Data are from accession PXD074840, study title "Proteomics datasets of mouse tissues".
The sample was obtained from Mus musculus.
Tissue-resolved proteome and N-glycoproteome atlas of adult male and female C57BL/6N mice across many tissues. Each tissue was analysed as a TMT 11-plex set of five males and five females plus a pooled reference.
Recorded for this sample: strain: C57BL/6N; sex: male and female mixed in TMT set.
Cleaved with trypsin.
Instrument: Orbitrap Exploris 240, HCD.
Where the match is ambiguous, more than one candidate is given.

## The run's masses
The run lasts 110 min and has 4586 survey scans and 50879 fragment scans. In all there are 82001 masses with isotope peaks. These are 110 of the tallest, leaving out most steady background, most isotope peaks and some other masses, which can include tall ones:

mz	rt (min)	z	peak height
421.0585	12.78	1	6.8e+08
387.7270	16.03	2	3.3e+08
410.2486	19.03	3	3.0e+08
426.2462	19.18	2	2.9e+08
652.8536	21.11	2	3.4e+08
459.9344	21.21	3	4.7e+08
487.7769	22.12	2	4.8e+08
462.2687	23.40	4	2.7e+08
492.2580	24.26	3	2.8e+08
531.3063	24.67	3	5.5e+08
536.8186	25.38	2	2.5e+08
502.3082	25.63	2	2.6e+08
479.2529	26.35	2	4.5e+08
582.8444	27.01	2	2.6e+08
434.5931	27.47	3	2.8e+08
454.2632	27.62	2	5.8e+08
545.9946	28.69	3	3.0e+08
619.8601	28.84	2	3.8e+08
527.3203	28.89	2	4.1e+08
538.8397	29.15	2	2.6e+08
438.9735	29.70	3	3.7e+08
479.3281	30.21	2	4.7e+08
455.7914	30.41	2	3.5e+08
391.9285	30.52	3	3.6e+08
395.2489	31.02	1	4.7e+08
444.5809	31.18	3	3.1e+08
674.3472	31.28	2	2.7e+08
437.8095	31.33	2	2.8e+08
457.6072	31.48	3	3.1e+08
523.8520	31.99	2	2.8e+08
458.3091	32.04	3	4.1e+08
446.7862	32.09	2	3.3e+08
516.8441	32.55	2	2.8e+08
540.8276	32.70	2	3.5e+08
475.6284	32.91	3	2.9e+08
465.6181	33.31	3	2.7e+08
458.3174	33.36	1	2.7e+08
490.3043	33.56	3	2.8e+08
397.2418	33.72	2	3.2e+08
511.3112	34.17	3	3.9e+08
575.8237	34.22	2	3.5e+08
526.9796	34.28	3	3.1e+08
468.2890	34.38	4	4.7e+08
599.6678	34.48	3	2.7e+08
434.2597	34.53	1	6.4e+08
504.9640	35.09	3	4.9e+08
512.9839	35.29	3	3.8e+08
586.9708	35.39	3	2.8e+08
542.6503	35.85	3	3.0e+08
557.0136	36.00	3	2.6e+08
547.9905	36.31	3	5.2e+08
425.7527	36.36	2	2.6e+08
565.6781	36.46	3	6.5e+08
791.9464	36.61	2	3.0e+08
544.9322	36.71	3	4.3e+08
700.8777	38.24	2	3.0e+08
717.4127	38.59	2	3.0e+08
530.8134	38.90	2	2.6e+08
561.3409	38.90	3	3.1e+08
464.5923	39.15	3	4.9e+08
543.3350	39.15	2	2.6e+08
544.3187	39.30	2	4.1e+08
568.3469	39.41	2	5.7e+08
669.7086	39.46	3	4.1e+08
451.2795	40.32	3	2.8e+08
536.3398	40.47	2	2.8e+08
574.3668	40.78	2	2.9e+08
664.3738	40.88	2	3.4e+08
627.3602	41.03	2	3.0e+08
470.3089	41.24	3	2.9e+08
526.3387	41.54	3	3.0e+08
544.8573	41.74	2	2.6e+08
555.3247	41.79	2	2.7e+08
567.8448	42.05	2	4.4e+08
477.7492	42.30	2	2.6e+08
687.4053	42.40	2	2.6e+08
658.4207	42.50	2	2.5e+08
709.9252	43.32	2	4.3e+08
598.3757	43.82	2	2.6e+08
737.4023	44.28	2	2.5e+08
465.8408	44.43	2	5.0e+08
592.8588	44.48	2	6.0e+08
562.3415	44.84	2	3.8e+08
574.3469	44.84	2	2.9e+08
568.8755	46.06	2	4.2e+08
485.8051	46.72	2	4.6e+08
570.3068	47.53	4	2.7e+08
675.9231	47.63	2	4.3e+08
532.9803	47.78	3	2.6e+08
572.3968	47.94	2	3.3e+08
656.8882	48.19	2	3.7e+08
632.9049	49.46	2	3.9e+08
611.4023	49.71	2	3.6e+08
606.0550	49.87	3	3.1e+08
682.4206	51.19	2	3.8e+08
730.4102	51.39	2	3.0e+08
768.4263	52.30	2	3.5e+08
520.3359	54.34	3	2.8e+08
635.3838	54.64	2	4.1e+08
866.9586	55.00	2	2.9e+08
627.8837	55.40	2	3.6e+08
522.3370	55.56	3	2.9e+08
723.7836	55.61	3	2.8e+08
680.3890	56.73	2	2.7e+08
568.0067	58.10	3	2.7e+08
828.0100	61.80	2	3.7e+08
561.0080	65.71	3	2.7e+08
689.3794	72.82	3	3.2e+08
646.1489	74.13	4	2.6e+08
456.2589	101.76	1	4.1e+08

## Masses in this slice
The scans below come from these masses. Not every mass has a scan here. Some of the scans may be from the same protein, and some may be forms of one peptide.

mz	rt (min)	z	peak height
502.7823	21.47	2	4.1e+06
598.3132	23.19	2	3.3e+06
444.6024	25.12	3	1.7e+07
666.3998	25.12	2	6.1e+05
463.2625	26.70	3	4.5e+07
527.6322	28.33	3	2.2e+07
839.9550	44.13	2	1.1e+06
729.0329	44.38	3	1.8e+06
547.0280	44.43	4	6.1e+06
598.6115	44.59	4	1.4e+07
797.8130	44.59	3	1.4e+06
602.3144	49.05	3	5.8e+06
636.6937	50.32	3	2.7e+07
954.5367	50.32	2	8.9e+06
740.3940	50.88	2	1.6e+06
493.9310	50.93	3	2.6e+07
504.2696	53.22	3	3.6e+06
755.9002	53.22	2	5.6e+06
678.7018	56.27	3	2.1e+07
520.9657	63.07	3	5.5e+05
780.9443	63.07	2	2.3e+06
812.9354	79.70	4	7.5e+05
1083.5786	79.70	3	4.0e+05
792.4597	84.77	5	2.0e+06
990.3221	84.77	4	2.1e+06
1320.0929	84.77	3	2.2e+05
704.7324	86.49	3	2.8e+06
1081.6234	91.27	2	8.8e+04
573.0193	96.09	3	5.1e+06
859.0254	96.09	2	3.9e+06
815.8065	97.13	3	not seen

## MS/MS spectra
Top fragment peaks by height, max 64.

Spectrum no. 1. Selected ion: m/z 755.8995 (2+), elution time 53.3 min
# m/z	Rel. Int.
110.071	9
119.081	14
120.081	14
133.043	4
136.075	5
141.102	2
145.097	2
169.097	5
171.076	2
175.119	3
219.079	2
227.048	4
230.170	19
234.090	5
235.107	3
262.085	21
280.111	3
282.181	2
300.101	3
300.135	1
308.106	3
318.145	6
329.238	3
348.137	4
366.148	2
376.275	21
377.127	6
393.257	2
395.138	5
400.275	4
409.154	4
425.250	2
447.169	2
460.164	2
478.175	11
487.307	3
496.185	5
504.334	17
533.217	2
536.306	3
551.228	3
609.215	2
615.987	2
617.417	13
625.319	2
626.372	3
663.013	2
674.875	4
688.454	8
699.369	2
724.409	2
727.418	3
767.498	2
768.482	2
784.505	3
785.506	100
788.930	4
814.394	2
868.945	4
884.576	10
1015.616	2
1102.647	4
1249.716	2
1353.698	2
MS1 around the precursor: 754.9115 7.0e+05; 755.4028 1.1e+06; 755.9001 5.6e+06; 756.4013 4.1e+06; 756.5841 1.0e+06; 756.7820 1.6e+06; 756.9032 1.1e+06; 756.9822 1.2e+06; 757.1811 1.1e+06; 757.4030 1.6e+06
Matched peaks: [(120.08, "imm(F)"), (133.04, "imm(C(cam))"), (141.10, "internal PA-CO"), (169.10, "internal PA"), (219.08, "internal SM"), (230.17, "cleaved tag"), (234.09, "a2"), (235.11, "internal FS"), (262.09, "b2"), (280.11, "internal C[Carbamidomethyl]F-CO"), (282.18, "internal PAL"), (308.11, "internal C[Carbamidomethyl]F"), (348.14, "internal FSM-H2O"), (366.15, "internal FSM"), (376.28, "y1"), (377.13, "internal C[Carbamidomethyl]FS-H2O"), (393.26, "y5²⁺"), (395.14, "internal C[Carbamidomethyl]FS"), (409.15, "b3"), (478.18, "b4-H2O"), (487.31, "y2-NH3"), (496.19, "b4"), (504.33, "y2"), (609.22, "b5-H2O"), (617.42, "y3"), (688.45, "y4"), (768.48, "y5-NH3"), (785.51, "y5"), (884.58, "y6"), (1015.62, "y7"), (1102.65, "y8"), (1249.72, "y9")]
Proposed peptide: TC[Carbamidomethyl]FSMVPALQK[TMT6plex] [almost certain, 99%]

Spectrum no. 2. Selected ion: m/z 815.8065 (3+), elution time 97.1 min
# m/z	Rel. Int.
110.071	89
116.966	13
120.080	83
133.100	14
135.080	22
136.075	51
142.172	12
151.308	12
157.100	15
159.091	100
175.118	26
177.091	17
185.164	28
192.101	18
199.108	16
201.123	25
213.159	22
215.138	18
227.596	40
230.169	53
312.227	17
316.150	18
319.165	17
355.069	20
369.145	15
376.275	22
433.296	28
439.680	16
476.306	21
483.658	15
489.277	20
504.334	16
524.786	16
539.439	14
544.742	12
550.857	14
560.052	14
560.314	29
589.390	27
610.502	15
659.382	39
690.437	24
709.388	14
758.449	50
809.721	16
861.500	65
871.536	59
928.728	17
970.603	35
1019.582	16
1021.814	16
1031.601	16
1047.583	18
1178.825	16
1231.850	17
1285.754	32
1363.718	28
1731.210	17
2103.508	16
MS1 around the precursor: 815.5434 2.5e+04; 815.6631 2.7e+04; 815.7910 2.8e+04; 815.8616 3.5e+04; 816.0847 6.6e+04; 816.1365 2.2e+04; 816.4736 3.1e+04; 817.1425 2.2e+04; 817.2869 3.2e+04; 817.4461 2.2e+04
Matched peaks: [(120.08, "imm(F)"), (159.09, "imm(W)"), (175.12, "y1"), (185.16, "internal LV-CO"), (201.12, "internal LS"), (213.16, "internal LV"), (215.14, "internal IT"), (230.17, "cleaved tag"), (312.23, "internal VIV"), (316.15, "internal LSD"), (476.31, "b2"), (489.28, "y4"), (560.31, "y5"), (589.39, "b3"), (659.38, "y6"), (690.44, "b4"), (758.45, "y7"), (861.50, "b6"), (871.54, "y8"), (970.60, "y9"), (1019.58, "a7"), (1047.58, "b7"), (1285.75, "y12")]
Proposed peptide: [TMT6plex]-VFITNGWLSDLVIVVAVTNR [almost certain, 99%]

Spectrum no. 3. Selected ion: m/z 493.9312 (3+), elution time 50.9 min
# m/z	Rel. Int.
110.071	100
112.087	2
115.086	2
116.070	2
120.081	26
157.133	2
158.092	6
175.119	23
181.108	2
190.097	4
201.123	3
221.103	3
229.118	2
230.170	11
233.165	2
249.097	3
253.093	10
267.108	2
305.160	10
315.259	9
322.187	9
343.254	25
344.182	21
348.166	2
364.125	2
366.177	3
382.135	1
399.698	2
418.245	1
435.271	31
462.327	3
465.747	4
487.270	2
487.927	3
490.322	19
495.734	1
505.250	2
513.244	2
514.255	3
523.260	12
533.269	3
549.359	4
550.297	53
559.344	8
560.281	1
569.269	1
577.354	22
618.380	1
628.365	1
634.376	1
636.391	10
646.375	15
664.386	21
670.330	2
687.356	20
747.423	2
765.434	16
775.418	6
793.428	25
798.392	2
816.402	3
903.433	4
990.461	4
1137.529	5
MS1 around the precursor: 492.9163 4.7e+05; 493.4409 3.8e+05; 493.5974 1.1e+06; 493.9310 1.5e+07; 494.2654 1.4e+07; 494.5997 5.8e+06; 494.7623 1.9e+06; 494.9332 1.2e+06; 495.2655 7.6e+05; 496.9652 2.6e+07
Matched peaks: [(110.07, "imm(H)"), (112.09, "imm(R-NH3)"), (120.08, "imm(F)"), (158.09, "y1-NH3"), (175.12, "y1"), (201.12, "internal DI-CO"), (229.12, "internal DI"), (230.17, "cleaved tag"), (249.10, "internal EH-H2O"), (253.09, "internal HD"), (267.11, "internal EH"), (305.16, "y2-NH3"), (315.26, "a1"), (322.19, "y2"), (343.25, "b1"), (344.18, "y5²⁺"), (364.13, "internal EHD-H2O"), (366.18, "internal HDI"), (382.14, "internal EHD"), (399.70, "y6-H2O²⁺"), (418.25, "y3-NH3"), (435.27, "y3"), (462.33, "a2"), (465.75, "b6²⁺"), (487.93, "precursor-H2O³⁺"), (490.32, "b2"), (495.73, "y8²⁺"), (513.24, "internal HDIF"), (514.26, "b7-H2O²⁺"), (523.26, "b7²⁺"), (533.27, "y4-NH3"), (549.36, "a3"), (550.30, "y4"), (559.34, "b3-H2O"), (569.27, "y9²⁺"), (577.35, "b3"), (636.39, "a4"), (646.38, "b4-H2O"), (664.39, "b4"), (670.33, "y5-NH3"), (687.36, "y5"), (765.43, "a5"), (775.42, "b5-H2O"), (793.43, "b5"), (798.39, "y6-H2O"), (816.40, "y6"), (903.43, "y7"), (990.46, "y8"), (1137.53, "y9")]
Proposed peptide: [TMT6plex]-IFSSEHDIFR [almost certain, 99%]

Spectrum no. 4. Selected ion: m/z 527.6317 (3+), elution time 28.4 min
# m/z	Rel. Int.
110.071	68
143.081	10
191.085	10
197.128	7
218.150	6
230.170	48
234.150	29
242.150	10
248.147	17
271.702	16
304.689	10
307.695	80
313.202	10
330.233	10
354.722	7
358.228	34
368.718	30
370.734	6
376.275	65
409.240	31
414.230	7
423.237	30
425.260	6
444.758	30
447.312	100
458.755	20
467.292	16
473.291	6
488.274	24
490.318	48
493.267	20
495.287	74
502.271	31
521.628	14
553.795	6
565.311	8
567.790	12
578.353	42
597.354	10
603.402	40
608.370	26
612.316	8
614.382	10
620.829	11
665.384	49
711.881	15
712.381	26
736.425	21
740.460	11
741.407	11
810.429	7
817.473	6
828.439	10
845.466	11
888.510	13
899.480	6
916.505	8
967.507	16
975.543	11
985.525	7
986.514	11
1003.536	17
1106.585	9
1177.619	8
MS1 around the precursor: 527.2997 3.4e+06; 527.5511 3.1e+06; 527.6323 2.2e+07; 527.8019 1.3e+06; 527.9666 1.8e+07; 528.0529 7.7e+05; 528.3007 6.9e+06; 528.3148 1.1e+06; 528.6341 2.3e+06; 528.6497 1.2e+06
Matched peaks: [(230.17, "cleaved tag"), (307.70, "b3²⁺"), (368.72, "y5²⁺"), (376.28, "y1"), (414.23, "b6-H2O²⁺"), (423.24, "b6²⁺"), (447.31, "y2"), (458.76, "b7²⁺"), (493.27, "b8-H2O²⁺"), (502.27, "b8²⁺"), (521.63, "precursor-H2O³⁺"), (567.79, "b9²⁺"), (578.35, "y3"), (597.35, "b3-NH3"), (614.38, "b3"), (665.38, "y4"), (736.43, "y5"), (741.41, "b5-NH3"), (817.47, "a6"), (828.44, "b6-NH3"), (845.47, "b6"), (888.51, "a7"), (899.48, "b7-NH3"), (916.51, "b7"), (967.51, "y8"), (975.54, "a8"), (985.53, "b8-H2O"), (986.51, "b8-NH3"), (1003.54, "b8")]
Proposed peptide: [TMT6plex]-RLDSGSASMAK[TMT6plex] [almost certain, 99%]

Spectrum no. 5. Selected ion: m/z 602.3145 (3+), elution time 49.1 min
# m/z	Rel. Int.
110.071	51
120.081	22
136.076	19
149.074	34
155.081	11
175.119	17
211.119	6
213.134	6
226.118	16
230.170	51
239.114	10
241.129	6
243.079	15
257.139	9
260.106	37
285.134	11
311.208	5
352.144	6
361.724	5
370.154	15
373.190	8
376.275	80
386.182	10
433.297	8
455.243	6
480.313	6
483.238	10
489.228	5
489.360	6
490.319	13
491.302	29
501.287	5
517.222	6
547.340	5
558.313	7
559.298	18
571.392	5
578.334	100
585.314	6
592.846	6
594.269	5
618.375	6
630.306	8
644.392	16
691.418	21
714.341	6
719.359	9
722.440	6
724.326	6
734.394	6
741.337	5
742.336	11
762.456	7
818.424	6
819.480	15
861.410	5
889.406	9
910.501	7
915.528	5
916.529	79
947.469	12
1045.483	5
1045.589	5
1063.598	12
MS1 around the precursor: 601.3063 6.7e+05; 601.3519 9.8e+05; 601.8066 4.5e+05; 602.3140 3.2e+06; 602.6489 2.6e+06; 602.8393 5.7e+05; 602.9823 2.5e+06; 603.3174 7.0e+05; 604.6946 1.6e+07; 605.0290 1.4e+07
Matched peaks: [(110.07, "imm(H)"), (120.08, "imm(F)"), (155.08, "internal PG"), (211.12, "internal TH-CO"), (226.12, "internal PGA"), (230.17, "cleaved tag"), (239.11, "internal TH"), (243.08, "b2-NH3"), (257.14, "internal HF-CO"), (260.11, "b2"), (285.13, "internal HF"), (352.14, "internal MTH-H2O"), (370.15, "internal MTH"), (373.19, "b3"), (376.28, "y1"), (386.18, "internal THF"), (483.24, "internal IMTH"), (491.30, "y2"), (517.22, "internal MTHF"), (578.33, "y3"), (691.42, "y4"), (714.34, "a6"), (724.33, "b6-H2O"), (742.34, "b6"), (762.46, "y5"), (819.48, "y6"), (861.41, "a7"), (889.41, "b7"), (916.53, "y7"), (1045.59, "y8-H2O"), (1063.60, "y8")]
Proposed peptide: MQIMTHFPGAISDK[TMT6plex] [almost certain, 99%]

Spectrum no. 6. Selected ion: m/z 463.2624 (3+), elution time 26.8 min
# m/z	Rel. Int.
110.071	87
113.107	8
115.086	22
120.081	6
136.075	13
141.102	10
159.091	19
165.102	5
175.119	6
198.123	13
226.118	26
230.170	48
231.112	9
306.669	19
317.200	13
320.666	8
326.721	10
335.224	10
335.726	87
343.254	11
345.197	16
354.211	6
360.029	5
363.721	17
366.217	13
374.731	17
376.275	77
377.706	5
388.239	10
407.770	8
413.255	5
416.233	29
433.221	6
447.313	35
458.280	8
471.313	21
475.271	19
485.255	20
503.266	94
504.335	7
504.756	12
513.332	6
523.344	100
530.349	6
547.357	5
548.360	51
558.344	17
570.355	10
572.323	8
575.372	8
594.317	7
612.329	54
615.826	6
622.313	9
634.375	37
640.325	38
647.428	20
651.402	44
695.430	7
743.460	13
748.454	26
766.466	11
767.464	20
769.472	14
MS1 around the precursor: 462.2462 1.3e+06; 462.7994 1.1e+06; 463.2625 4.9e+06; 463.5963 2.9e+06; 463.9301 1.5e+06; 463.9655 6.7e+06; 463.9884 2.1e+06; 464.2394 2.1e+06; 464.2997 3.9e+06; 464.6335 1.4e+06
Matched peaks: [(110.07, "imm(H)"), (120.08, "imm(F)"), (198.12, "internal PQ-CO"), (226.12, "internal PQ"), (230.17, "cleaved tag"), (317.20, "a1"), (320.67, "b4²⁺"), (345.20, "b1"), (366.22, "y4-NH3²⁺"), (374.73, "y4²⁺"), (376.28, "y1"), (388.24, "a2"), (416.23, "b2"), (433.22, "b6²⁺"), (475.27, "a3"), (485.26, "b3-H2O"), (503.27, "b3"), (523.34, "y2"), (612.33, "a4"), (622.31, "b4-H2O"), (634.38, "y3-NH3"), (640.33, "b4"), (651.40, "y3"), (748.45, "y4")]
Proposed peptide: [TMT6plex]-DASHPQFK[TMT6plex] [almost certain, 99%]

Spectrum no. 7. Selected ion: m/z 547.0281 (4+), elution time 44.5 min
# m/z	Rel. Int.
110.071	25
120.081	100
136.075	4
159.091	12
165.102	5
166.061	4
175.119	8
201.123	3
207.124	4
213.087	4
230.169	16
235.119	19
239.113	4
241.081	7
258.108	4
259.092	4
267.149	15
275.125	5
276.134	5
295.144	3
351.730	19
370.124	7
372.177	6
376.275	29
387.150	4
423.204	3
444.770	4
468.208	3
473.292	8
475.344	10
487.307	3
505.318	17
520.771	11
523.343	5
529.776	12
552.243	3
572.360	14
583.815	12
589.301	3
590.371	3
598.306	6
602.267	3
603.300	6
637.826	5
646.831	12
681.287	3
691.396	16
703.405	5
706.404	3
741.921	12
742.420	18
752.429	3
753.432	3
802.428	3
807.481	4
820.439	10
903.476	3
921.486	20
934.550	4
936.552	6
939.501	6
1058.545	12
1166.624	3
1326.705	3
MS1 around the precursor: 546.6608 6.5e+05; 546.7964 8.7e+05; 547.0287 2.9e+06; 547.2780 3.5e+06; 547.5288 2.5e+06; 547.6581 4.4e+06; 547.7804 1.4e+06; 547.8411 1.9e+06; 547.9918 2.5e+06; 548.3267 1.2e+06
Matched peaks: [(110.07, "imm(H)"), (120.08, "imm(F)"), (159.09, "imm(W)"), (207.12, "internal PH-CO"), (230.17, "cleaved tag"), (235.12, "internal PH"), (239.11, "internal HT"), (241.08, "internal EE-H2O"), (258.11, "internal QE"), (259.09, "internal EE"), (267.15, "a2"), (275.13, "internal HH"), (276.13, "internal FQ"), (295.14, "b2"), (372.18, "internal PHH"), (376.28, "y1"), (387.15, "internal QEE"), (423.20, "b3"), (487.31, "y2-H2O"), (505.32, "y2"), (520.77, "y6-H2O²⁺"), (529.78, "y6²⁺"), (552.24, "b4"), (589.30, "y7-H2O²⁺"), (598.31, "y7²⁺"), (602.27, "internal PHHTE"), (637.83, "y8-H2O²⁺"), (646.83, "y8²⁺"), (681.29, "b5"), (691.40, "y3"), (802.43, "y4-H2O"), (820.44, "y4"), (903.48, "y5-H2O"), (921.49, "y5"), (1058.55, "y6")]
Proposed peptide: FFQEEVIPHHTEWEK[TMT6plex] [almost certain, 99%]

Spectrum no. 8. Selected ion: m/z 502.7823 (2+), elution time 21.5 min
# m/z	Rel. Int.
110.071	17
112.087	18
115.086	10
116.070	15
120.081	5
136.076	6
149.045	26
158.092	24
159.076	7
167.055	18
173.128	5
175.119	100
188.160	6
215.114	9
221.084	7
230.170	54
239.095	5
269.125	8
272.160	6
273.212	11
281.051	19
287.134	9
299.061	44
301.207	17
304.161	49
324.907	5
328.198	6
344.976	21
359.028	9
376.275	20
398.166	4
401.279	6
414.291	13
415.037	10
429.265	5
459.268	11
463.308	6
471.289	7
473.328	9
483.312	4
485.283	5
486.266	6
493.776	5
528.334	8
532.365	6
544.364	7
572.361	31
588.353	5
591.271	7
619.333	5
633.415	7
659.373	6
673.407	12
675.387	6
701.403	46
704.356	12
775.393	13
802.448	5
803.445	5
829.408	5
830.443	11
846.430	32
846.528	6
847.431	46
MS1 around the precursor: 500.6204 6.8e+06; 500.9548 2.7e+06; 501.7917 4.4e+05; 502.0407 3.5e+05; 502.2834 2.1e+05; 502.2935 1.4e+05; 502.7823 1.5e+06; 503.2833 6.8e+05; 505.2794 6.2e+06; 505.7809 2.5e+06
Matched peaks: [(112.09, "imm(R-NH3)"), (158.09, "y1-NH3"), (175.12, "y1"), (230.17, "cleaved tag"), (272.16, "internal LSA"), (273.21, "a1"), (287.13, "y2-NH3"), (301.21, "b1"), (304.16, "y2"), (414.29, "b2"), (473.33, "a3"), (483.31, "b3-H2O"), (493.78, "precursor-H2O²⁺"), (544.36, "a4"), (572.36, "b4"), (591.27, "y5"), (673.41, "a5"), (701.40, "b5"), (704.36, "y6"), (802.45, "a6"), (830.44, "b6")]
Proposed peptide: [TMT6plex]-ALSAEER [highly likely, 90%]

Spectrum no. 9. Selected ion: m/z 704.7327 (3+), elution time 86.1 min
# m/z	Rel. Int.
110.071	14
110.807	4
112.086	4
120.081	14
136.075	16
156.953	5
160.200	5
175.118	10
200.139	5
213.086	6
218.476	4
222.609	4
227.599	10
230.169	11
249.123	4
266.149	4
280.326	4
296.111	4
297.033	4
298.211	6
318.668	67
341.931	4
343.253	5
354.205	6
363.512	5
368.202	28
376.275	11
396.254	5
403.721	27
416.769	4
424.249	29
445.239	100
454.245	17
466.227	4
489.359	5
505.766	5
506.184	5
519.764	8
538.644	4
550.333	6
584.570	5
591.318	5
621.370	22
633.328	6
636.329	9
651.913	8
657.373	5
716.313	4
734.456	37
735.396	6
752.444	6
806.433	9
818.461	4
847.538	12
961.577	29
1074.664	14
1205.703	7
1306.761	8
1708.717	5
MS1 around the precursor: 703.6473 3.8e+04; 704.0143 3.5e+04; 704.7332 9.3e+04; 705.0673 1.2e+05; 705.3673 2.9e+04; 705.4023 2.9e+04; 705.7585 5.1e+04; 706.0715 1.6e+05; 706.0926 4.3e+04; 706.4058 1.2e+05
Matched peaks: [(110.07, "imm(H)"), (112.09, "imm(R-NH3)"), (136.08, "imm(Y)"), (175.12, "y1"), (213.09, "internal PD"), (230.17, "cleaved tag"), (298.21, "internal ILA"), (318.67, "b4²⁺"), (368.20, "b5²⁺"), (396.25, "a2"), (403.72, "b6²⁺"), (424.25, "b2"), (445.24, "b7-H2O²⁺"), (454.25, "b7²⁺"), (519.76, "b8²⁺"), (550.33, "y4"), (621.37, "y5"), (633.33, "b10²⁺"), (636.33, "b4"), (734.46, "y6"), (735.40, "b5"), (806.43, "b6"), (847.54, "y7"), (961.58, "y8"), (1074.66, "y9"), (1205.70, "y10"), (1306.76, "y11")]
Proposed peptide: [TMT6plex]-GHPDVATMLNILALVYR [almost certain, 99%]

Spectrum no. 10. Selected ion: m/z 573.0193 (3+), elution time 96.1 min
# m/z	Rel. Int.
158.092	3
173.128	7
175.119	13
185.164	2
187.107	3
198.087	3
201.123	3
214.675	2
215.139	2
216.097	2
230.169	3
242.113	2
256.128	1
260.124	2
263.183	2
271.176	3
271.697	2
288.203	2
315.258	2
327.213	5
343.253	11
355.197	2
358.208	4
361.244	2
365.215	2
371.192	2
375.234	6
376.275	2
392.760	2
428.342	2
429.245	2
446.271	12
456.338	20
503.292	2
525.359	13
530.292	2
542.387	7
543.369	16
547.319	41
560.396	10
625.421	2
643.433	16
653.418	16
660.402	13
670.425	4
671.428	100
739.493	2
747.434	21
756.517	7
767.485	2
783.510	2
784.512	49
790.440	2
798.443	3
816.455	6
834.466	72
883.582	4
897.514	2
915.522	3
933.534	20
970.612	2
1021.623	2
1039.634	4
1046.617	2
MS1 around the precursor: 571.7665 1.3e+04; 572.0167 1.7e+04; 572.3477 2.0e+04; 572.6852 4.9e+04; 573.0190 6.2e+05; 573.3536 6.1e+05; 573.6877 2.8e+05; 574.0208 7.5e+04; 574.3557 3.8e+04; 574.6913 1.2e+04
Matched peaks: [(158.09, "y1-NH3"), (173.13, "internal IS-CO"), (175.12, "y1"), (187.11, "internal VS"), (198.09, "internal SQ-H2O"), (201.12, "internal IS"), (215.14, "internal IT"), (216.10, "internal SQ"), (230.17, "cleaved tag"), (242.11, "internal TAS-H2O"), (260.12, "internal TAS"), (271.18, "y2-NH3"), (288.20, "y2"), (315.26, "a1"), (343.25, "b1"), (358.21, "y3-NH3"), (365.22, "y7-H2O²⁺"), (375.23, "y3"), (428.34, "a2"), (429.25, "y4-NH3"), (446.27, "y4"), (456.34, "b2"), (525.36, "b3-H2O"), (530.29, "y5-NH3"), (543.37, "b3"), (547.32, "y5"), (643.43, "a4"), (653.42, "b4-H2O"), (660.40, "y6"), (671.43, "b4"), (747.43, "y7"), (756.52, "a5"), (767.49, "b5-NH3"), (784.51, "b5"), (816.46, "y8-H2O"), (834.47, "y8"), (883.58, "b6"), (915.52, "y9-H2O"), (933.53, "y9"), (970.61, "b7"), (1039.63, "b8-H2O"), (1046.62, "y10")]
Proposed peptide: [TMT6plex]-LISQIVSSITASLR [almost certain, 99%]

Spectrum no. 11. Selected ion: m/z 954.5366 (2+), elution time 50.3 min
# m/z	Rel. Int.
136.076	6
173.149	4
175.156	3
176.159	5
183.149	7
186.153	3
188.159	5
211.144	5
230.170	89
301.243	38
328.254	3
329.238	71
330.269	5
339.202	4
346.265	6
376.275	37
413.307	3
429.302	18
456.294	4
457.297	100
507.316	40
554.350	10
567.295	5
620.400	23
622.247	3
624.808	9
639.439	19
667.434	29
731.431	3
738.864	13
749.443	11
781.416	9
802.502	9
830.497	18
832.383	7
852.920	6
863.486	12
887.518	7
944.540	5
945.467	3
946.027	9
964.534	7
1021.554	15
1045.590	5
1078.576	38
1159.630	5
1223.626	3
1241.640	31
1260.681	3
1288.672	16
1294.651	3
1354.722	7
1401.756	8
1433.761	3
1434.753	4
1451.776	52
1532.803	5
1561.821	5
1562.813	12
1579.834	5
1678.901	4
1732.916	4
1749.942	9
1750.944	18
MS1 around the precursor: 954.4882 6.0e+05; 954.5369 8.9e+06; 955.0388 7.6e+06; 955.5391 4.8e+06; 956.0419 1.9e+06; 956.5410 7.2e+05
Matched peaks: [(136.08, "imm(Y)"), (183.15, "internal PI-CO"), (211.14, "internal PI"), (230.17, "cleaved tag"), (301.24, "a1"), (329.24, "b1"), (339.20, "internal QPI"), (376.28, "y1"), (429.30, "a2"), (457.30, "b2"), (507.32, "y2"), (554.35, "b3"), (620.40, "y3"), (639.44, "a4"), (667.43, "b4"), (731.43, "y4-H2O"), (749.44, "y4"), (781.42, "y12-H2O²⁺"), (802.50, "a5"), (830.50, "b5"), (863.49, "y5"), (887.52, "b6"), (944.54, "b7"), (946.03, "precursor-NH3²⁺"), (964.53, "y6"), (1021.55, "y7"), (1045.59, "b8"), (1078.58, "y8"), (1159.63, "b9"), (1223.63, "y9-H2O"), (1241.64, "y9"), (1260.68, "a10"), (1288.67, "b10"), (1354.72, "y10"), (1401.76, "b11"), (1433.76, "y11-H2O"), (1434.75, "y11-NH3"), (1451.78, "y11"), (1532.80, "b12"), (1561.82, "y12-H2O"), (1562.81, "y12-NH3"), (1579.83, "y12")]
Proposed peptide: [TMT6plex]-VQPIYGGTNEIMK[TMT6plex] [almost certain, 99%]

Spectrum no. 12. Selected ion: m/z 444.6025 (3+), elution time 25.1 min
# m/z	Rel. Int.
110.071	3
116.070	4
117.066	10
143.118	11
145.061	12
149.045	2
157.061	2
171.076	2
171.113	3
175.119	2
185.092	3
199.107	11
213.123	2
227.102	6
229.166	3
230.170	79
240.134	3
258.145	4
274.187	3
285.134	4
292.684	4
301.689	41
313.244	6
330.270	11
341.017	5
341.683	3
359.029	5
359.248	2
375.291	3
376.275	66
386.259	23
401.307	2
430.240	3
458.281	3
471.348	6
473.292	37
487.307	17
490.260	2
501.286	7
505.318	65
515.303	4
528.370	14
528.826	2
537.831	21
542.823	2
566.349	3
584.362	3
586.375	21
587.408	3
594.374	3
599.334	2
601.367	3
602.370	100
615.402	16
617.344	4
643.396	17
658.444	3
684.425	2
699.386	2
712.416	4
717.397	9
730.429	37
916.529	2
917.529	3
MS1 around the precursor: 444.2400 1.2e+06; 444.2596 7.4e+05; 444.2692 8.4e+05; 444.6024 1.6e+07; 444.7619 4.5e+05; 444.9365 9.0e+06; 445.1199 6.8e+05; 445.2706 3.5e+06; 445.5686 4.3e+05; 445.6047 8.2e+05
Matched peaks: [(117.07, "a2"), (143.12, "internal GL-CO"), (145.06, "b2"), (171.11, "internal GL"), (199.11, "internal PE-CO"), (227.10, "internal PE"), (230.17, "cleaved tag"), (240.13, "b3-H2O"), (258.15, "b3"), (292.68, "y3-H2O²⁺"), (301.69, "y3²⁺"), (359.25, "y1-NH3"), (376.28, "y1"), (471.35, "internal LK[TMT6plex]"), (473.29, "internal K[TMT6plex]D"), (487.31, "y2-H2O"), (505.32, "y2"), (528.37, "internal GLK[TMT6plex]"), (528.83, "y5-H2O²⁺"), (537.83, "y5²⁺"), (584.36, "y3-H2O"), (586.38, "internal LK[TMT6plex]D"), (587.41, "a4"), (594.37, "y6²⁺"), (602.37, "y3"), (615.40, "b4"), (643.40, "internal GLK[TMT6plex]D"), (699.39, "y4-H2O"), (712.42, "b5-H2O"), (717.40, "y4"), (730.43, "b5")]
Proposed peptide: SGLK[TMT6plex]DPEK[TMT6plex] [almost certain, 99%]

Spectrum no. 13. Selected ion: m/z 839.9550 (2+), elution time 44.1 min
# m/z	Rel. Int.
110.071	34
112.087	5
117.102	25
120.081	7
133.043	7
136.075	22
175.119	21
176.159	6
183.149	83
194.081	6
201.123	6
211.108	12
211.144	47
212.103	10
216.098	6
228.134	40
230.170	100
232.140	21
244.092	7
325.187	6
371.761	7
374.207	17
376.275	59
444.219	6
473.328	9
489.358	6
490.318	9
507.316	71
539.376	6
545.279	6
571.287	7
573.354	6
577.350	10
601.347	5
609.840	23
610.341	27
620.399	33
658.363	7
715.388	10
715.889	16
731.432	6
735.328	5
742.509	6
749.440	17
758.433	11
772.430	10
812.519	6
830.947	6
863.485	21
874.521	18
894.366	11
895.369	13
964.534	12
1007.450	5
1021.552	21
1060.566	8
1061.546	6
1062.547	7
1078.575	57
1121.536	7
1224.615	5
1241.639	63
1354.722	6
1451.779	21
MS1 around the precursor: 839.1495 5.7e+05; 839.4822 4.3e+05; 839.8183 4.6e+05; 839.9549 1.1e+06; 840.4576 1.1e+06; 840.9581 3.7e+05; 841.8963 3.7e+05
Relative to scan 11, the neutral mass is about 229.16 Da lighter. Recurring here: that scan's y4, y5, y6, y7, y8, y9, y10 and y11. Moved by the same mass: scan 11's b2 to 228.13, b3 to 325.19.
Matched peaks: [(136.08, "imm(Y)"), (183.15, "internal PI-CO"), (211.11, "b2-NH3"), (211.14, "internal PI"), (216.10, "internal TN"), (228.13, "b2"), (230.17, "cleaved tag"), (244.09, "internal NE"), (325.19, "b3"), (374.21, "internal PIY"), (376.28, "y1"), (507.32, "y2"), (620.40, "y3"), (731.43, "y4-H2O"), (749.44, "y4"), (830.95, "precursor-H2O²⁺"), (863.49, "y5"), (964.53, "y6"), (1021.55, "y7"), (1060.57, "y8-H2O"), (1061.55, "y8-NH3"), (1062.55, "y8-NH3 M+1"), (1078.58, "y8"), (1224.62, "y9-NH3"), (1241.64, "y9"), (1354.72, "y10"), (1451.78, "y11")]
Proposed peptide: VQPIYGGTNEIMK[TMT6plex] [almost certain, 99%]

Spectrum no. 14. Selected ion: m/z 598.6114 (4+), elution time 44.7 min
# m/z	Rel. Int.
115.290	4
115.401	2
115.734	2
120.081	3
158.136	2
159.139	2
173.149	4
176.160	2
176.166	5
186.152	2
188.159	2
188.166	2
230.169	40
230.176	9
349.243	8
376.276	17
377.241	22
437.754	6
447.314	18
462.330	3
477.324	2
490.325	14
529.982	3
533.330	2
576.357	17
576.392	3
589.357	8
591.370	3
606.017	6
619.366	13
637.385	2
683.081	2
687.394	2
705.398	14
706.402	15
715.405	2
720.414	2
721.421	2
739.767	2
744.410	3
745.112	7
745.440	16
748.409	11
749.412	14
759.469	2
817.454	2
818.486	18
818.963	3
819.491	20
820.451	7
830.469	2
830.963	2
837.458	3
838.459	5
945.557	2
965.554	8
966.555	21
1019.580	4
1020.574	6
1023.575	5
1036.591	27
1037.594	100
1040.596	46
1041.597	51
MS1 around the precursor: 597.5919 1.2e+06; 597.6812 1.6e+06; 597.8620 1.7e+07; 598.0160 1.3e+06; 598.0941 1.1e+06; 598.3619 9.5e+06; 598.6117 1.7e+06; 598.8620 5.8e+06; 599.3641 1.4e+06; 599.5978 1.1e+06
Matched peaks: [(230.17, "cleaved tag"), (376.28, "y1"), (437.75, "b4²⁺"), (529.98, "b9³⁺"), (576.39, "y3"), (606.02, "b11³⁺"), (637.39, "y7-NH3²⁺"), (683.08, "y13³⁺"), (759.47, "b3")]
Proposed peptide: [TMT6plex]-DK[TMT6plex]GDAGVK[TMT6plex]ELDSLK[TMT6plex] [highly likely, 90%]

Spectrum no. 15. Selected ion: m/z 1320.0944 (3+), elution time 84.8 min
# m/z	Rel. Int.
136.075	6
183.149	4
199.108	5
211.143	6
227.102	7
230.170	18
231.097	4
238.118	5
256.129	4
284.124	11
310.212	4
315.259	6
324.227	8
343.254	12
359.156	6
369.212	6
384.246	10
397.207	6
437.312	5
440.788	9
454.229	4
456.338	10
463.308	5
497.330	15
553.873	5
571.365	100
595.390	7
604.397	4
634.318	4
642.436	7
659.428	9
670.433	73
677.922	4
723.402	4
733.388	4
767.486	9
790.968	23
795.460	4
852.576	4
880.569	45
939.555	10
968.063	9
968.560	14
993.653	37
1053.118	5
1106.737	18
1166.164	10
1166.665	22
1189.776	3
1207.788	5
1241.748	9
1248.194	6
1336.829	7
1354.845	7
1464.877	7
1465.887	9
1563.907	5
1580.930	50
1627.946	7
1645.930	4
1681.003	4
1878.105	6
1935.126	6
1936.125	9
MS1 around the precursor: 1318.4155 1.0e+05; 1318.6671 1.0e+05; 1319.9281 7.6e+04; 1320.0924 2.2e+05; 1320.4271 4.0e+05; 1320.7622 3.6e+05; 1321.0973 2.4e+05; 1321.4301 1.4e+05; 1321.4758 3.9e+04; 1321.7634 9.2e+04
Matched peaks: [(136.08, "imm(Y)"), (183.15, "internal PI-CO"), (199.11, "internal PT"), (211.14, "internal PI"), (227.10, "internal PE"), (230.17, "cleaved tag"), (231.10, "internal TE"), (238.12, "internal GPT-H2O"), (256.13, "internal GPT"), (284.12, "internal PEG"), (310.21, "internal VPI"), (315.26, "a1"), (324.23, "internal PIL"), (343.25, "b1"), (359.16, "internal TEQ"), (369.21, "internal LGPT"), (397.21, "internal PEGL"), (437.31, "internal PILL"), (454.23, "internal PEGLG"), (456.34, "b2"), (463.31, "y2"), (571.37, "b3"), (642.44, "a4"), (659.43, "y4"), (670.43, "b4"), (677.92, "y11²⁺"), (767.49, "b5"), (790.97, "y13²⁺"), (852.58, "a6"), (880.57, "b6"), (939.56, "y16²⁺"), (968.06, "y17²⁺"), (968.56, "y17²⁺ M+1"), (993.65, "b7"), (1053.12, "y19²⁺"), (1106.74, "b8"), (1166.16, "y21²⁺"), (1166.67, "y21²⁺ M+1"), (1189.78, "b9-H2O"), (1207.79, "b9"), (1241.75, "y10"), (1336.83, "b10"), (1354.85, "y11"), (1464.88, "b11"), (1465.89, "b11 M+1"), (1563.91, "y13-NH3"), (1580.93, "y13"), (1627.95, "b12"), (1878.11, "y16"), (1935.13, "y17"), (1936.13, "y17 M+1")]
Proposed peptide: [TMT6plex]-LLDVPILLTEQYPEGLGPTVPELGAQGIRPVSK[TMT6plex] [almost certain, 99%]

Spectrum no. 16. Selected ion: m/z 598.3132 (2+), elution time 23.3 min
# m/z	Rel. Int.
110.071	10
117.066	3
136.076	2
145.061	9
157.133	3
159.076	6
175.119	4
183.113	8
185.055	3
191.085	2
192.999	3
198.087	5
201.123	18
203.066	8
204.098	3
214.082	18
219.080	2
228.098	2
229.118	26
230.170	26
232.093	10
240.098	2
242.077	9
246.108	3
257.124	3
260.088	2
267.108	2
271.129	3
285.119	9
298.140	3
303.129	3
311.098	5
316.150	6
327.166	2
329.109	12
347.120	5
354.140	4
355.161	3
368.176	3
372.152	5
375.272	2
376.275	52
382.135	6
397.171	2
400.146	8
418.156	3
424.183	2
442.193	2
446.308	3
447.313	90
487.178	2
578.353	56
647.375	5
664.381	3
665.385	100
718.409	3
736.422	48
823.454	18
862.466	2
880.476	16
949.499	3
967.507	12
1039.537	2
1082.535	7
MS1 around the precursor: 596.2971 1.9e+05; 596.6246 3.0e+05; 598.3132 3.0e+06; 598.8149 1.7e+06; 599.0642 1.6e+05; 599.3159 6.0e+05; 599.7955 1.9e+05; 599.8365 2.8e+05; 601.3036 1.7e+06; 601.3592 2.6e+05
Relative to scan 4, the neutral mass is about 385.26 Da lighter. Shared peaks include that scan's y1, y2, y3, y4, y5 and y8. Shifted by that mass: that scan's b3 to 229.12 (b2 here).
Matched peaks: [(117.07, "internal SG-CO"), (145.06, "internal SG"), (159.08, "internal SA"), (185.06, "internal DS-H2O"), (191.09, "internal SM-CO"), (201.12, "a2"), (203.07, "internal DS"), (214.08, "internal SGS-H2O"), (219.08, "internal SM"), (228.10, "internal SAS-H2O"), (229.12, "b2"), (230.17, "cleaved tag"), (232.09, "internal SGS"), (242.08, "internal DSG-H2O"), (246.11, "internal SAS"), (260.09, "internal DSG"), (298.14, "b3-H2O"), (303.13, "internal SGSA"), (316.15, "b3"), (347.12, "internal DSGS"), (355.16, "b4-H2O"), (376.28, "y1"), (442.19, "b5-H2O"), (447.31, "y2"), (578.35, "y3"), (647.38, "y4-H2O"), (665.39, "y4"), (718.41, "y5-H2O"), (736.42, "y5"), (823.45, "y6"), (862.47, "y7-H2O"), (880.48, "y7"), (949.50, "y8-H2O"), (967.51, "y8"), (1082.54, "y9")]
Proposed peptide: LDSGSASMAK[TMT6plex] [almost certain, 99%]

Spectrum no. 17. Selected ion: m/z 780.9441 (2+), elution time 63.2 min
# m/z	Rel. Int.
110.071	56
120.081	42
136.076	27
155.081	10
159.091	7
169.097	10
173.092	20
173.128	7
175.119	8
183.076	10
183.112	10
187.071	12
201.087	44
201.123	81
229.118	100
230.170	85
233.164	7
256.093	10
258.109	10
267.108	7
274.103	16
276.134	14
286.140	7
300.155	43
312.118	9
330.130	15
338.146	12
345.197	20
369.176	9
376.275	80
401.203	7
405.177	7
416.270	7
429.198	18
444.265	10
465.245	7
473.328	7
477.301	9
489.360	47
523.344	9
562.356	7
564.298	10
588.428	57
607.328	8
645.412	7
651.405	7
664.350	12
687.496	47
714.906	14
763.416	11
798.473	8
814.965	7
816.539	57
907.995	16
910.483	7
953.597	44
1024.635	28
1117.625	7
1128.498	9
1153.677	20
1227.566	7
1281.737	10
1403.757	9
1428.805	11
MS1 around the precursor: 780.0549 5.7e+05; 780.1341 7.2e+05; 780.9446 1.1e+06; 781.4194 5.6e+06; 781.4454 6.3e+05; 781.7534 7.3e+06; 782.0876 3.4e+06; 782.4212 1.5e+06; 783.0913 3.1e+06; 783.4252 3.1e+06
Matched peaks: [(120.08, "imm(F)"), (136.08, "imm(Y)"), (230.17, "cleaved tag"), (345.20, "b1"), (376.28, "y1"), (416.27, "a2"), (444.27, "b2"), (523.34, "y2"), (607.33, "b3"), (651.41, "y3"), (664.35, "b4"), (763.42, "b5"), (798.47, "y4"), (910.48, "b6"), (1117.63, "y7")]
Proposed peptide: [TMT6plex]-DVYGVFQFK[TMT6plex] [almost certain, 99%]

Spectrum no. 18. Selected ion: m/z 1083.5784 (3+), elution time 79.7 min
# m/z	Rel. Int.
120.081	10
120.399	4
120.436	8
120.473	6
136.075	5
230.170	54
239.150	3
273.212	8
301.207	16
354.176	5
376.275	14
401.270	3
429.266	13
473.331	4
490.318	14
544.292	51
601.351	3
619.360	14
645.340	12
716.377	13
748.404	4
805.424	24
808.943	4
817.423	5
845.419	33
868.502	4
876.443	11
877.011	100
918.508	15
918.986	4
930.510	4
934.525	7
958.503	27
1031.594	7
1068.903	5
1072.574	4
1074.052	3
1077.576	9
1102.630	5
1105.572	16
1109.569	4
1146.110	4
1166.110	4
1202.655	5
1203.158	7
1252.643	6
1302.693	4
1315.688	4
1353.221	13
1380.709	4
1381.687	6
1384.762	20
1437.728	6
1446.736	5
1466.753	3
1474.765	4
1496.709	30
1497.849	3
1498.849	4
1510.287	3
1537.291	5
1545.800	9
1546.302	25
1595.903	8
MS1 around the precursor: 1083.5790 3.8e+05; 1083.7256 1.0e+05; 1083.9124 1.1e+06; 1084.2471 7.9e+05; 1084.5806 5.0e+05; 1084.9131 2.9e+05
Matched peaks: [(120.08, "imm(F)"), (230.17, "cleaved tag"), (273.21, "a1"), (301.21, "b1"), (354.18, "internal PANA"), (376.28, "y1"), (401.27, "a2"), (429.27, "b2"), (490.32, "y2"), (544.29, "b3"), (601.35, "y3-H2O"), (619.36, "y3"), (645.34, "b4"), (716.38, "b5"), (748.40, "y4"), (805.42, "y5"), (817.42, "a6"), (845.42, "b6"), (868.50, "y14-NH3²⁺"), (876.44, "b13²⁺"), (877.01, "y14²⁺"), (918.51, "y6"), (930.51, "a7"), (934.53, "y15²⁺"), (958.50, "b7"), (1031.59, "y7"), (1072.57, "y17²⁺"), (1074.05, "b17²⁺"), (1077.58, "precursor-H2O³⁺"), (1102.63, "y8"), (1105.57, "b8"), (1109.57, "b18²⁺"), (1146.11, "y18²⁺"), (1166.11, "b19²⁺"), (1202.66, "y19²⁺"), (1203.16, "y19²⁺ M+1"), (1252.64, "b9"), (1302.69, "y21²⁺"), (1315.69, "b22²⁺"), (1353.22, "y22²⁺"), (1381.69, "b10"), (1384.76, "y11"), (1474.77, "y24²⁺"), (1496.71, "b11"), (1497.85, "y12"), (1498.85, "y12 M+1")]
Proposed peptide: [TMT6plex]-AQDTAELFFEDVRLPANALLGEENK[TMT6plex] [almost certain, 99%]

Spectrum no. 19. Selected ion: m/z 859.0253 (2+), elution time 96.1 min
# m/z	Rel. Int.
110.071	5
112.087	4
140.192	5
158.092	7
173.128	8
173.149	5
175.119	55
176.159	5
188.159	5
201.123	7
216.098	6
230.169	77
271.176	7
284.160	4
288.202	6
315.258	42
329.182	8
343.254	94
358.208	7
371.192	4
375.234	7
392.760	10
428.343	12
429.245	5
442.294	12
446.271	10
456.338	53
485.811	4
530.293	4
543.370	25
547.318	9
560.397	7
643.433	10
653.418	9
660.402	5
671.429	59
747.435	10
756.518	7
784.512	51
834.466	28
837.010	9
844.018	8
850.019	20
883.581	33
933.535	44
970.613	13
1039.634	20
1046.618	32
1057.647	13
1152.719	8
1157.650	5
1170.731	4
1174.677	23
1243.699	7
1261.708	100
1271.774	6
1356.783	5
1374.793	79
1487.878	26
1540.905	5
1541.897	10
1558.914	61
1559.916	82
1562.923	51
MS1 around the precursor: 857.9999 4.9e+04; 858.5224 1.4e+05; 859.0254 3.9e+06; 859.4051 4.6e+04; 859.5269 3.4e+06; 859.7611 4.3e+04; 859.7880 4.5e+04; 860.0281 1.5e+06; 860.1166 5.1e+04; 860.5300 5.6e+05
The same neutral mass as scan 10, in a different charge state and at about the same time. Recurring here: scan 10's y3, y4, y5, y6, y7, y8, y9 and y10.
Matched peaks: [(112.09, "imm(R-NH3)"), (158.09, "y1-NH3"), (173.13, "internal IS-CO"), (175.12, "y1"), (201.12, "internal IS"), (216.10, "internal SQ"), (230.17, "cleaved tag"), (271.18, "y2-NH3"), (288.20, "y2"), (315.26, "a1"), (329.18, "internal ISQ"), (343.25, "b1"), (358.21, "y3-NH3"), (375.23, "y3"), (428.34, "a2"), (429.25, "y4-NH3"), (446.27, "y4"), (456.34, "b2"), (530.29, "y5-NH3"), (543.37, "b3"), (547.32, "y5"), (643.43, "a4"), (653.42, "b4-H2O"), (660.40, "y6"), (671.43, "b4"), (747.44, "y7"), (756.52, "a5"), (784.51, "b5"), (834.47, "y8"), (850.02, "precursor-H2O²⁺"), (883.58, "b6"), (933.54, "y9"), (970.61, "b7"), (1039.63, "b8-H2O"), (1046.62, "y10"), (1057.65, "b8"), (1152.72, "b9-H2O"), (1157.65, "y11-NH3"), (1170.73, "b9"), (1174.68, "y11"), (1243.70, "y12-H2O"), (1261.71, "y12"), (1271.77, "b10"), (1356.78, "y13-H2O"), (1374.79, "y13")]
Proposed peptide: [TMT6plex]-LISQIVSSITASLR [almost certain, 99%]

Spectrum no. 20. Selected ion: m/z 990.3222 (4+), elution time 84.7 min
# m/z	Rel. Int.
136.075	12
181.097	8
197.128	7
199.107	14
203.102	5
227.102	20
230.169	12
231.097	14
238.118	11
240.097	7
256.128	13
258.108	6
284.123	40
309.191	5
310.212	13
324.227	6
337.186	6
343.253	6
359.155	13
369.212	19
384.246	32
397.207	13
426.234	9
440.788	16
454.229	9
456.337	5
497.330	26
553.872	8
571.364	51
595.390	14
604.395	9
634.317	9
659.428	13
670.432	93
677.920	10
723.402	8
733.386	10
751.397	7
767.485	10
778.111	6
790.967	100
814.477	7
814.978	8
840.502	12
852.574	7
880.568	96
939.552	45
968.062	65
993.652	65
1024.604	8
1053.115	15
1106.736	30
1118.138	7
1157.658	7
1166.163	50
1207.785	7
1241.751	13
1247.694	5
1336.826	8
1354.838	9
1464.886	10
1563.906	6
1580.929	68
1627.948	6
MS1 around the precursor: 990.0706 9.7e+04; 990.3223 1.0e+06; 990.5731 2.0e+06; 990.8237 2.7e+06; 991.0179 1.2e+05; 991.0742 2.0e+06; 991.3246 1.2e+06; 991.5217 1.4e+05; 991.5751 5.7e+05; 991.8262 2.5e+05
Same neutral mass as scan 15, at another charge and at about the same time. The peaks in common include scan 15's y11, y11²⁺, y13, y13²⁺, y16²⁺, y17²⁺, y19²⁺ and y21²⁺.
Matched peaks: [(136.08, "imm(Y)"), (181.10, "internal PT-H2O"), (197.13, "internal VP"), (199.11, "internal PT"), (203.10, "internal TE-CO"), (227.10, "internal PE"), (230.17, "cleaved tag"), (231.10, "internal TE"), (238.12, "internal GPT-H2O"), (240.10, "internal EQ-H2O"), (256.13, "internal GPT"), (258.11, "internal EQ"), (284.12, "internal PEG"), (310.21, "y6³⁺"), (324.23, "internal PIL"), (343.25, "b1"), (359.16, "internal TEQ"), (369.21, "internal LGPT"), (397.21, "internal PEGL"), (454.23, "internal PEGLG"), (456.34, "b2"), (571.36, "b3"), (659.43, "y4"), (670.43, "b4"), (677.92, "y11²⁺"), (767.49, "b5"), (790.97, "y13²⁺"), (840.50, "y14²⁺"), (852.57, "a6"), (880.57, "b6"), (939.55, "y16²⁺"), (968.06, "y17²⁺"), (993.65, "b7"), (1024.60, "y18²⁺"), (1053.12, "y19²⁺"), (1106.74, "b8"), (1157.66, "y21-NH3²⁺"), (1166.16, "y21²⁺"), (1207.79, "b9"), (1241.75, "y10"), (1247.69, "y22²⁺"), (1336.83, "b10"), (1354.84, "y11"), (1464.89, "b11"), (1563.91, "y13-NH3"), (1580.93, "y13"), (1627.95, "b12")]
Proposed peptide: [TMT6plex]-LLDVPILLTEQYPEGLGPTVPELGAQGIRPVSK[TMT6plex] [almost certain, 99%]

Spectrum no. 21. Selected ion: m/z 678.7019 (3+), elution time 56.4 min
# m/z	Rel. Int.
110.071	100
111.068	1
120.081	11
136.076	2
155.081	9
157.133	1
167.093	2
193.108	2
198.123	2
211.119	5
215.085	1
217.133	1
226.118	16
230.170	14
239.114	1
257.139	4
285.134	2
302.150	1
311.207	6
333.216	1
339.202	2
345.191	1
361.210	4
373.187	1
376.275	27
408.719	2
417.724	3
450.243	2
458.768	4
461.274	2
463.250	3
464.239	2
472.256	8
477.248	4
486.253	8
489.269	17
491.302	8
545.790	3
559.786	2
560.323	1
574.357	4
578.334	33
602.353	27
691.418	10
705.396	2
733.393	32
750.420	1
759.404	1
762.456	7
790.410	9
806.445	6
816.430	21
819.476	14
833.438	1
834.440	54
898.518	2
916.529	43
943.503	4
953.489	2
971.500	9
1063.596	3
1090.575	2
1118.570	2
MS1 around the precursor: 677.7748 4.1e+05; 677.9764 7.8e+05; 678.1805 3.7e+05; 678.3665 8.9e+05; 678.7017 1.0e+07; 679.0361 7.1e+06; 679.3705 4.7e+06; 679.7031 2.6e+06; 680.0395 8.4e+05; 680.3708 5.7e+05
Relative to scan 5, the neutral mass is about 229.16 Da heavier. Recurring here: scan 5's y1, y2, y3, y4, y5, y6, y7 and y8. Moved by the same mass: that scan's b2 to 489.27, b3 to 602.35, b6 to 971.50, b7 to 1118.57.
Matched peaks: [(110.07, "imm(H)"), (120.08, "imm(F)"), (155.08, "internal PG"), (211.12, "internal TH-CO"), (226.12, "internal PGA"), (230.17, "cleaved tag"), (239.11, "internal TH"), (257.14, "internal HF-CO"), (285.13, "internal HF"), (302.15, "internal FPG"), (333.22, "a1"), (339.20, "internal PGAI"), (361.21, "b1"), (373.19, "internal QIM"), (376.28, "y1"), (458.77, "y7²⁺"), (461.27, "a2"), (477.25, "b6-H2O²⁺"), (486.25, "b6²⁺"), (489.27, "b2"), (491.30, "y2"), (559.79, "b7²⁺"), (560.32, "y3-H2O"), (574.36, "a3"), (578.33, "y3"), (602.35, "b3"), (691.42, "y4"), (705.40, "a4"), (733.39, "b4"), (762.46, "y5"), (806.45, "a5"), (816.43, "b5-H2O"), (819.48, "y6"), (834.44, "b5"), (898.52, "y7-H2O"), (916.53, "y7"), (943.50, "a6"), (953.49, "b6-H2O"), (971.50, "b6"), (1063.60, "y8"), (1090.58, "a7"), (1118.57, "b7")]
Proposed peptide: [TMT6plex]-MQIMTHFPGAISDK[TMT6plex] [almost certain, 99%]

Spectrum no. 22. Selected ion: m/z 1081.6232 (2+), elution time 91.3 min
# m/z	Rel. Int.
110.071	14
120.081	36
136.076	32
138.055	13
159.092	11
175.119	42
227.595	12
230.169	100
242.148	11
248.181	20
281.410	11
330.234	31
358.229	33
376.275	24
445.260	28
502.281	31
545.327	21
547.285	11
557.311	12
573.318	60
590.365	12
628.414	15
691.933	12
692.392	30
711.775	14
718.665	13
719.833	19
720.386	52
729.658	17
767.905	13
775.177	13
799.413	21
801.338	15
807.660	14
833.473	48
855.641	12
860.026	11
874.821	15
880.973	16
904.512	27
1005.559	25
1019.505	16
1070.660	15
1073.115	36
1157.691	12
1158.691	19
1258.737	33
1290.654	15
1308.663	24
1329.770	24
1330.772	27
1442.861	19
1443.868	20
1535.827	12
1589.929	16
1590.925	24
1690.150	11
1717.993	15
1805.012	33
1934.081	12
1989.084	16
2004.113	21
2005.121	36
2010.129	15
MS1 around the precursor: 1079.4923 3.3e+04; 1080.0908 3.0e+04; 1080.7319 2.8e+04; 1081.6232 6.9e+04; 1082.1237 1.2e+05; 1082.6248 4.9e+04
Matched peaks: [(120.08, "imm(F)"), (175.12, "y1"), (230.17, "cleaved tag"), (242.15, "internal LQ"), (330.23, "a1"), (358.23, "b1"), (445.26, "b2"), (502.28, "b3"), (545.33, "a4"), (573.32, "b4"), (628.41, "y5"), (692.39, "a5"), (720.39, "b5"), (833.47, "b6"), (904.51, "b7"), (1005.56, "b8"), (1070.66, "y9"), (1073.12, "precursor-NH3²⁺"), (1157.69, "y10"), (1258.74, "y11"), (1290.65, "b11-H2O"), (1308.66, "b11"), (1329.77, "y12"), (1330.77, "y12 M+1"), (1442.86, "y13"), (1443.87, "y13 M+1"), (1589.93, "y14"), (1590.93, "y14 M+1"), (1717.99, "y16"), (1805.01, "y17")]
Proposed peptide: [TMT6plex]-QSGAFLATSESLILQLVR [almost certain, 99%]

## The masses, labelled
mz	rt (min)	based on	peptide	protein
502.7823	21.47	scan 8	[TMT6plex]-ALSAEER	Mthfsl
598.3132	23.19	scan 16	LDSGSASMAK[TMT6plex]	Acadl
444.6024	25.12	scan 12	SGLK[TMT6plex]DPEK[TMT6plex]	Bdh1
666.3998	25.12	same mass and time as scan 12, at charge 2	SGLK[TMT6plex]DPEK[TMT6plex]	Bdh1
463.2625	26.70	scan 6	[TMT6plex]-DASHPQFK[TMT6plex]	Isoc2a
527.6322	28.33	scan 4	[TMT6plex]-RLDSGSASMAK[TMT6plex]	Acadl
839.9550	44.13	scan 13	VQPIYGGTNEIMK[TMT6plex]	Acadl
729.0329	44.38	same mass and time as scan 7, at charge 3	FFQEEVIPHHTEWEK[TMT6plex]	Acadl
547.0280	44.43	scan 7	FFQEEVIPHHTEWEK[TMT6plex]	Acadl
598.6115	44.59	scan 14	[TMT6plex]-DK[TMT6plex]GDAGVK[TMT6plex]ELDSLK[TMT6plex]	Bdh1
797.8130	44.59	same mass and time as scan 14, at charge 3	[TMT6plex]-DK[TMT6plex]GDAGVK[TMT6plex]ELDSLK[TMT6plex]	Bdh1
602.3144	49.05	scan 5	MQIMTHFPGAISDK[TMT6plex]	Bdh1
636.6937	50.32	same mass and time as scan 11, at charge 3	[TMT6plex]-VQPIYGGTNEIMK[TMT6plex]	Acadl
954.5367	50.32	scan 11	[TMT6plex]-VQPIYGGTNEIMK[TMT6plex]	Acadl
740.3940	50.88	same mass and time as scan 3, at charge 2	[TMT6plex]-IFSSEHDIFR	Acadl
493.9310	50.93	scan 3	[TMT6plex]-IFSSEHDIFR	Acadl
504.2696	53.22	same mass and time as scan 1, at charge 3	TC[Carbamidomethyl]FSMVPALQK[TMT6plex]	Isoc2a
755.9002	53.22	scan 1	TC[Carbamidomethyl]FSMVPALQK[TMT6plex]	Isoc2a
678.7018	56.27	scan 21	[TMT6plex]-MQIMTHFPGAISDK[TMT6plex]	Bdh1
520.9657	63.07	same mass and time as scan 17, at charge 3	[TMT6plex]-DVYGVFQFK[TMT6plex]	Ddost
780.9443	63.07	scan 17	[TMT6plex]-DVYGVFQFK[TMT6plex]	Ddost
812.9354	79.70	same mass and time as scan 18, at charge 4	[TMT6plex]-AQDTAELFFEDVRLPANALLGEENK[TMT6plex]	Acadl
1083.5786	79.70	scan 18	[TMT6plex]-AQDTAELFFEDVRLPANALLGEENK[TMT6plex]	Acadl
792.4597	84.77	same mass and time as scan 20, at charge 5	[TMT6plex]-LLDVPILLTEQYPEGLGPTVPELGAQGIRPVSK[TMT6plex]	Isoc2a
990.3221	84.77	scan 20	[TMT6plex]-LLDVPILLTEQYPEGLGPTVPELGAQGIRPVSK[TMT6plex]	Isoc2a
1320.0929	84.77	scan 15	[TMT6plex]-LLDVPILLTEQYPEGLGPTVPELGAQGIRPVSK[TMT6plex]	Isoc2a
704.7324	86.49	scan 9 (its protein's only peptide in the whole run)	[TMT6plex]-GHPDVATMLNILALVYR	Klc4 (rests on one peptide)
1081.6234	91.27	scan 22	[TMT6plex]-QSGAFLATSESLILQLVR	Isoc2a
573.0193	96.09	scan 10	[TMT6plex]-LISQIVSSITASLR	Tuba1b (or a close relative)
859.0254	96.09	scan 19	[TMT6plex]-LISQIVSSITASLR	Tuba1b (or a close relative)
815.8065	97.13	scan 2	[TMT6plex]-VFITNGWLSDLVIVVAVTNR	Acadl

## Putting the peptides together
- Scans 1, 6, 15, 20 and 22: 4 peptides of Isochorismatase domain-containing protein 2A (Isoc2a, P85094). These scans cover residues 50-93 and 153-178 of its 206 residues.
- Scans 2, 3, 4, 7, 11, 13, 16 and 18: 7 peptides of Long-chain specific acyl-CoA dehydrogenase, mitochondrial (Acadl, P51174). These scans cover residues 52-61, 67-81, 202-221, 255-279, 359-369 and 407-419 of its 430 residues.
- Scans 5, 12, 14 and 21: 3 peptides of D-beta-hydroxybutyrate dehydrogenase, mitochondrial (Bdh1, Q80XN0). These scans cover residues 90-103, 129-136 and 326-339 of its 343 residues.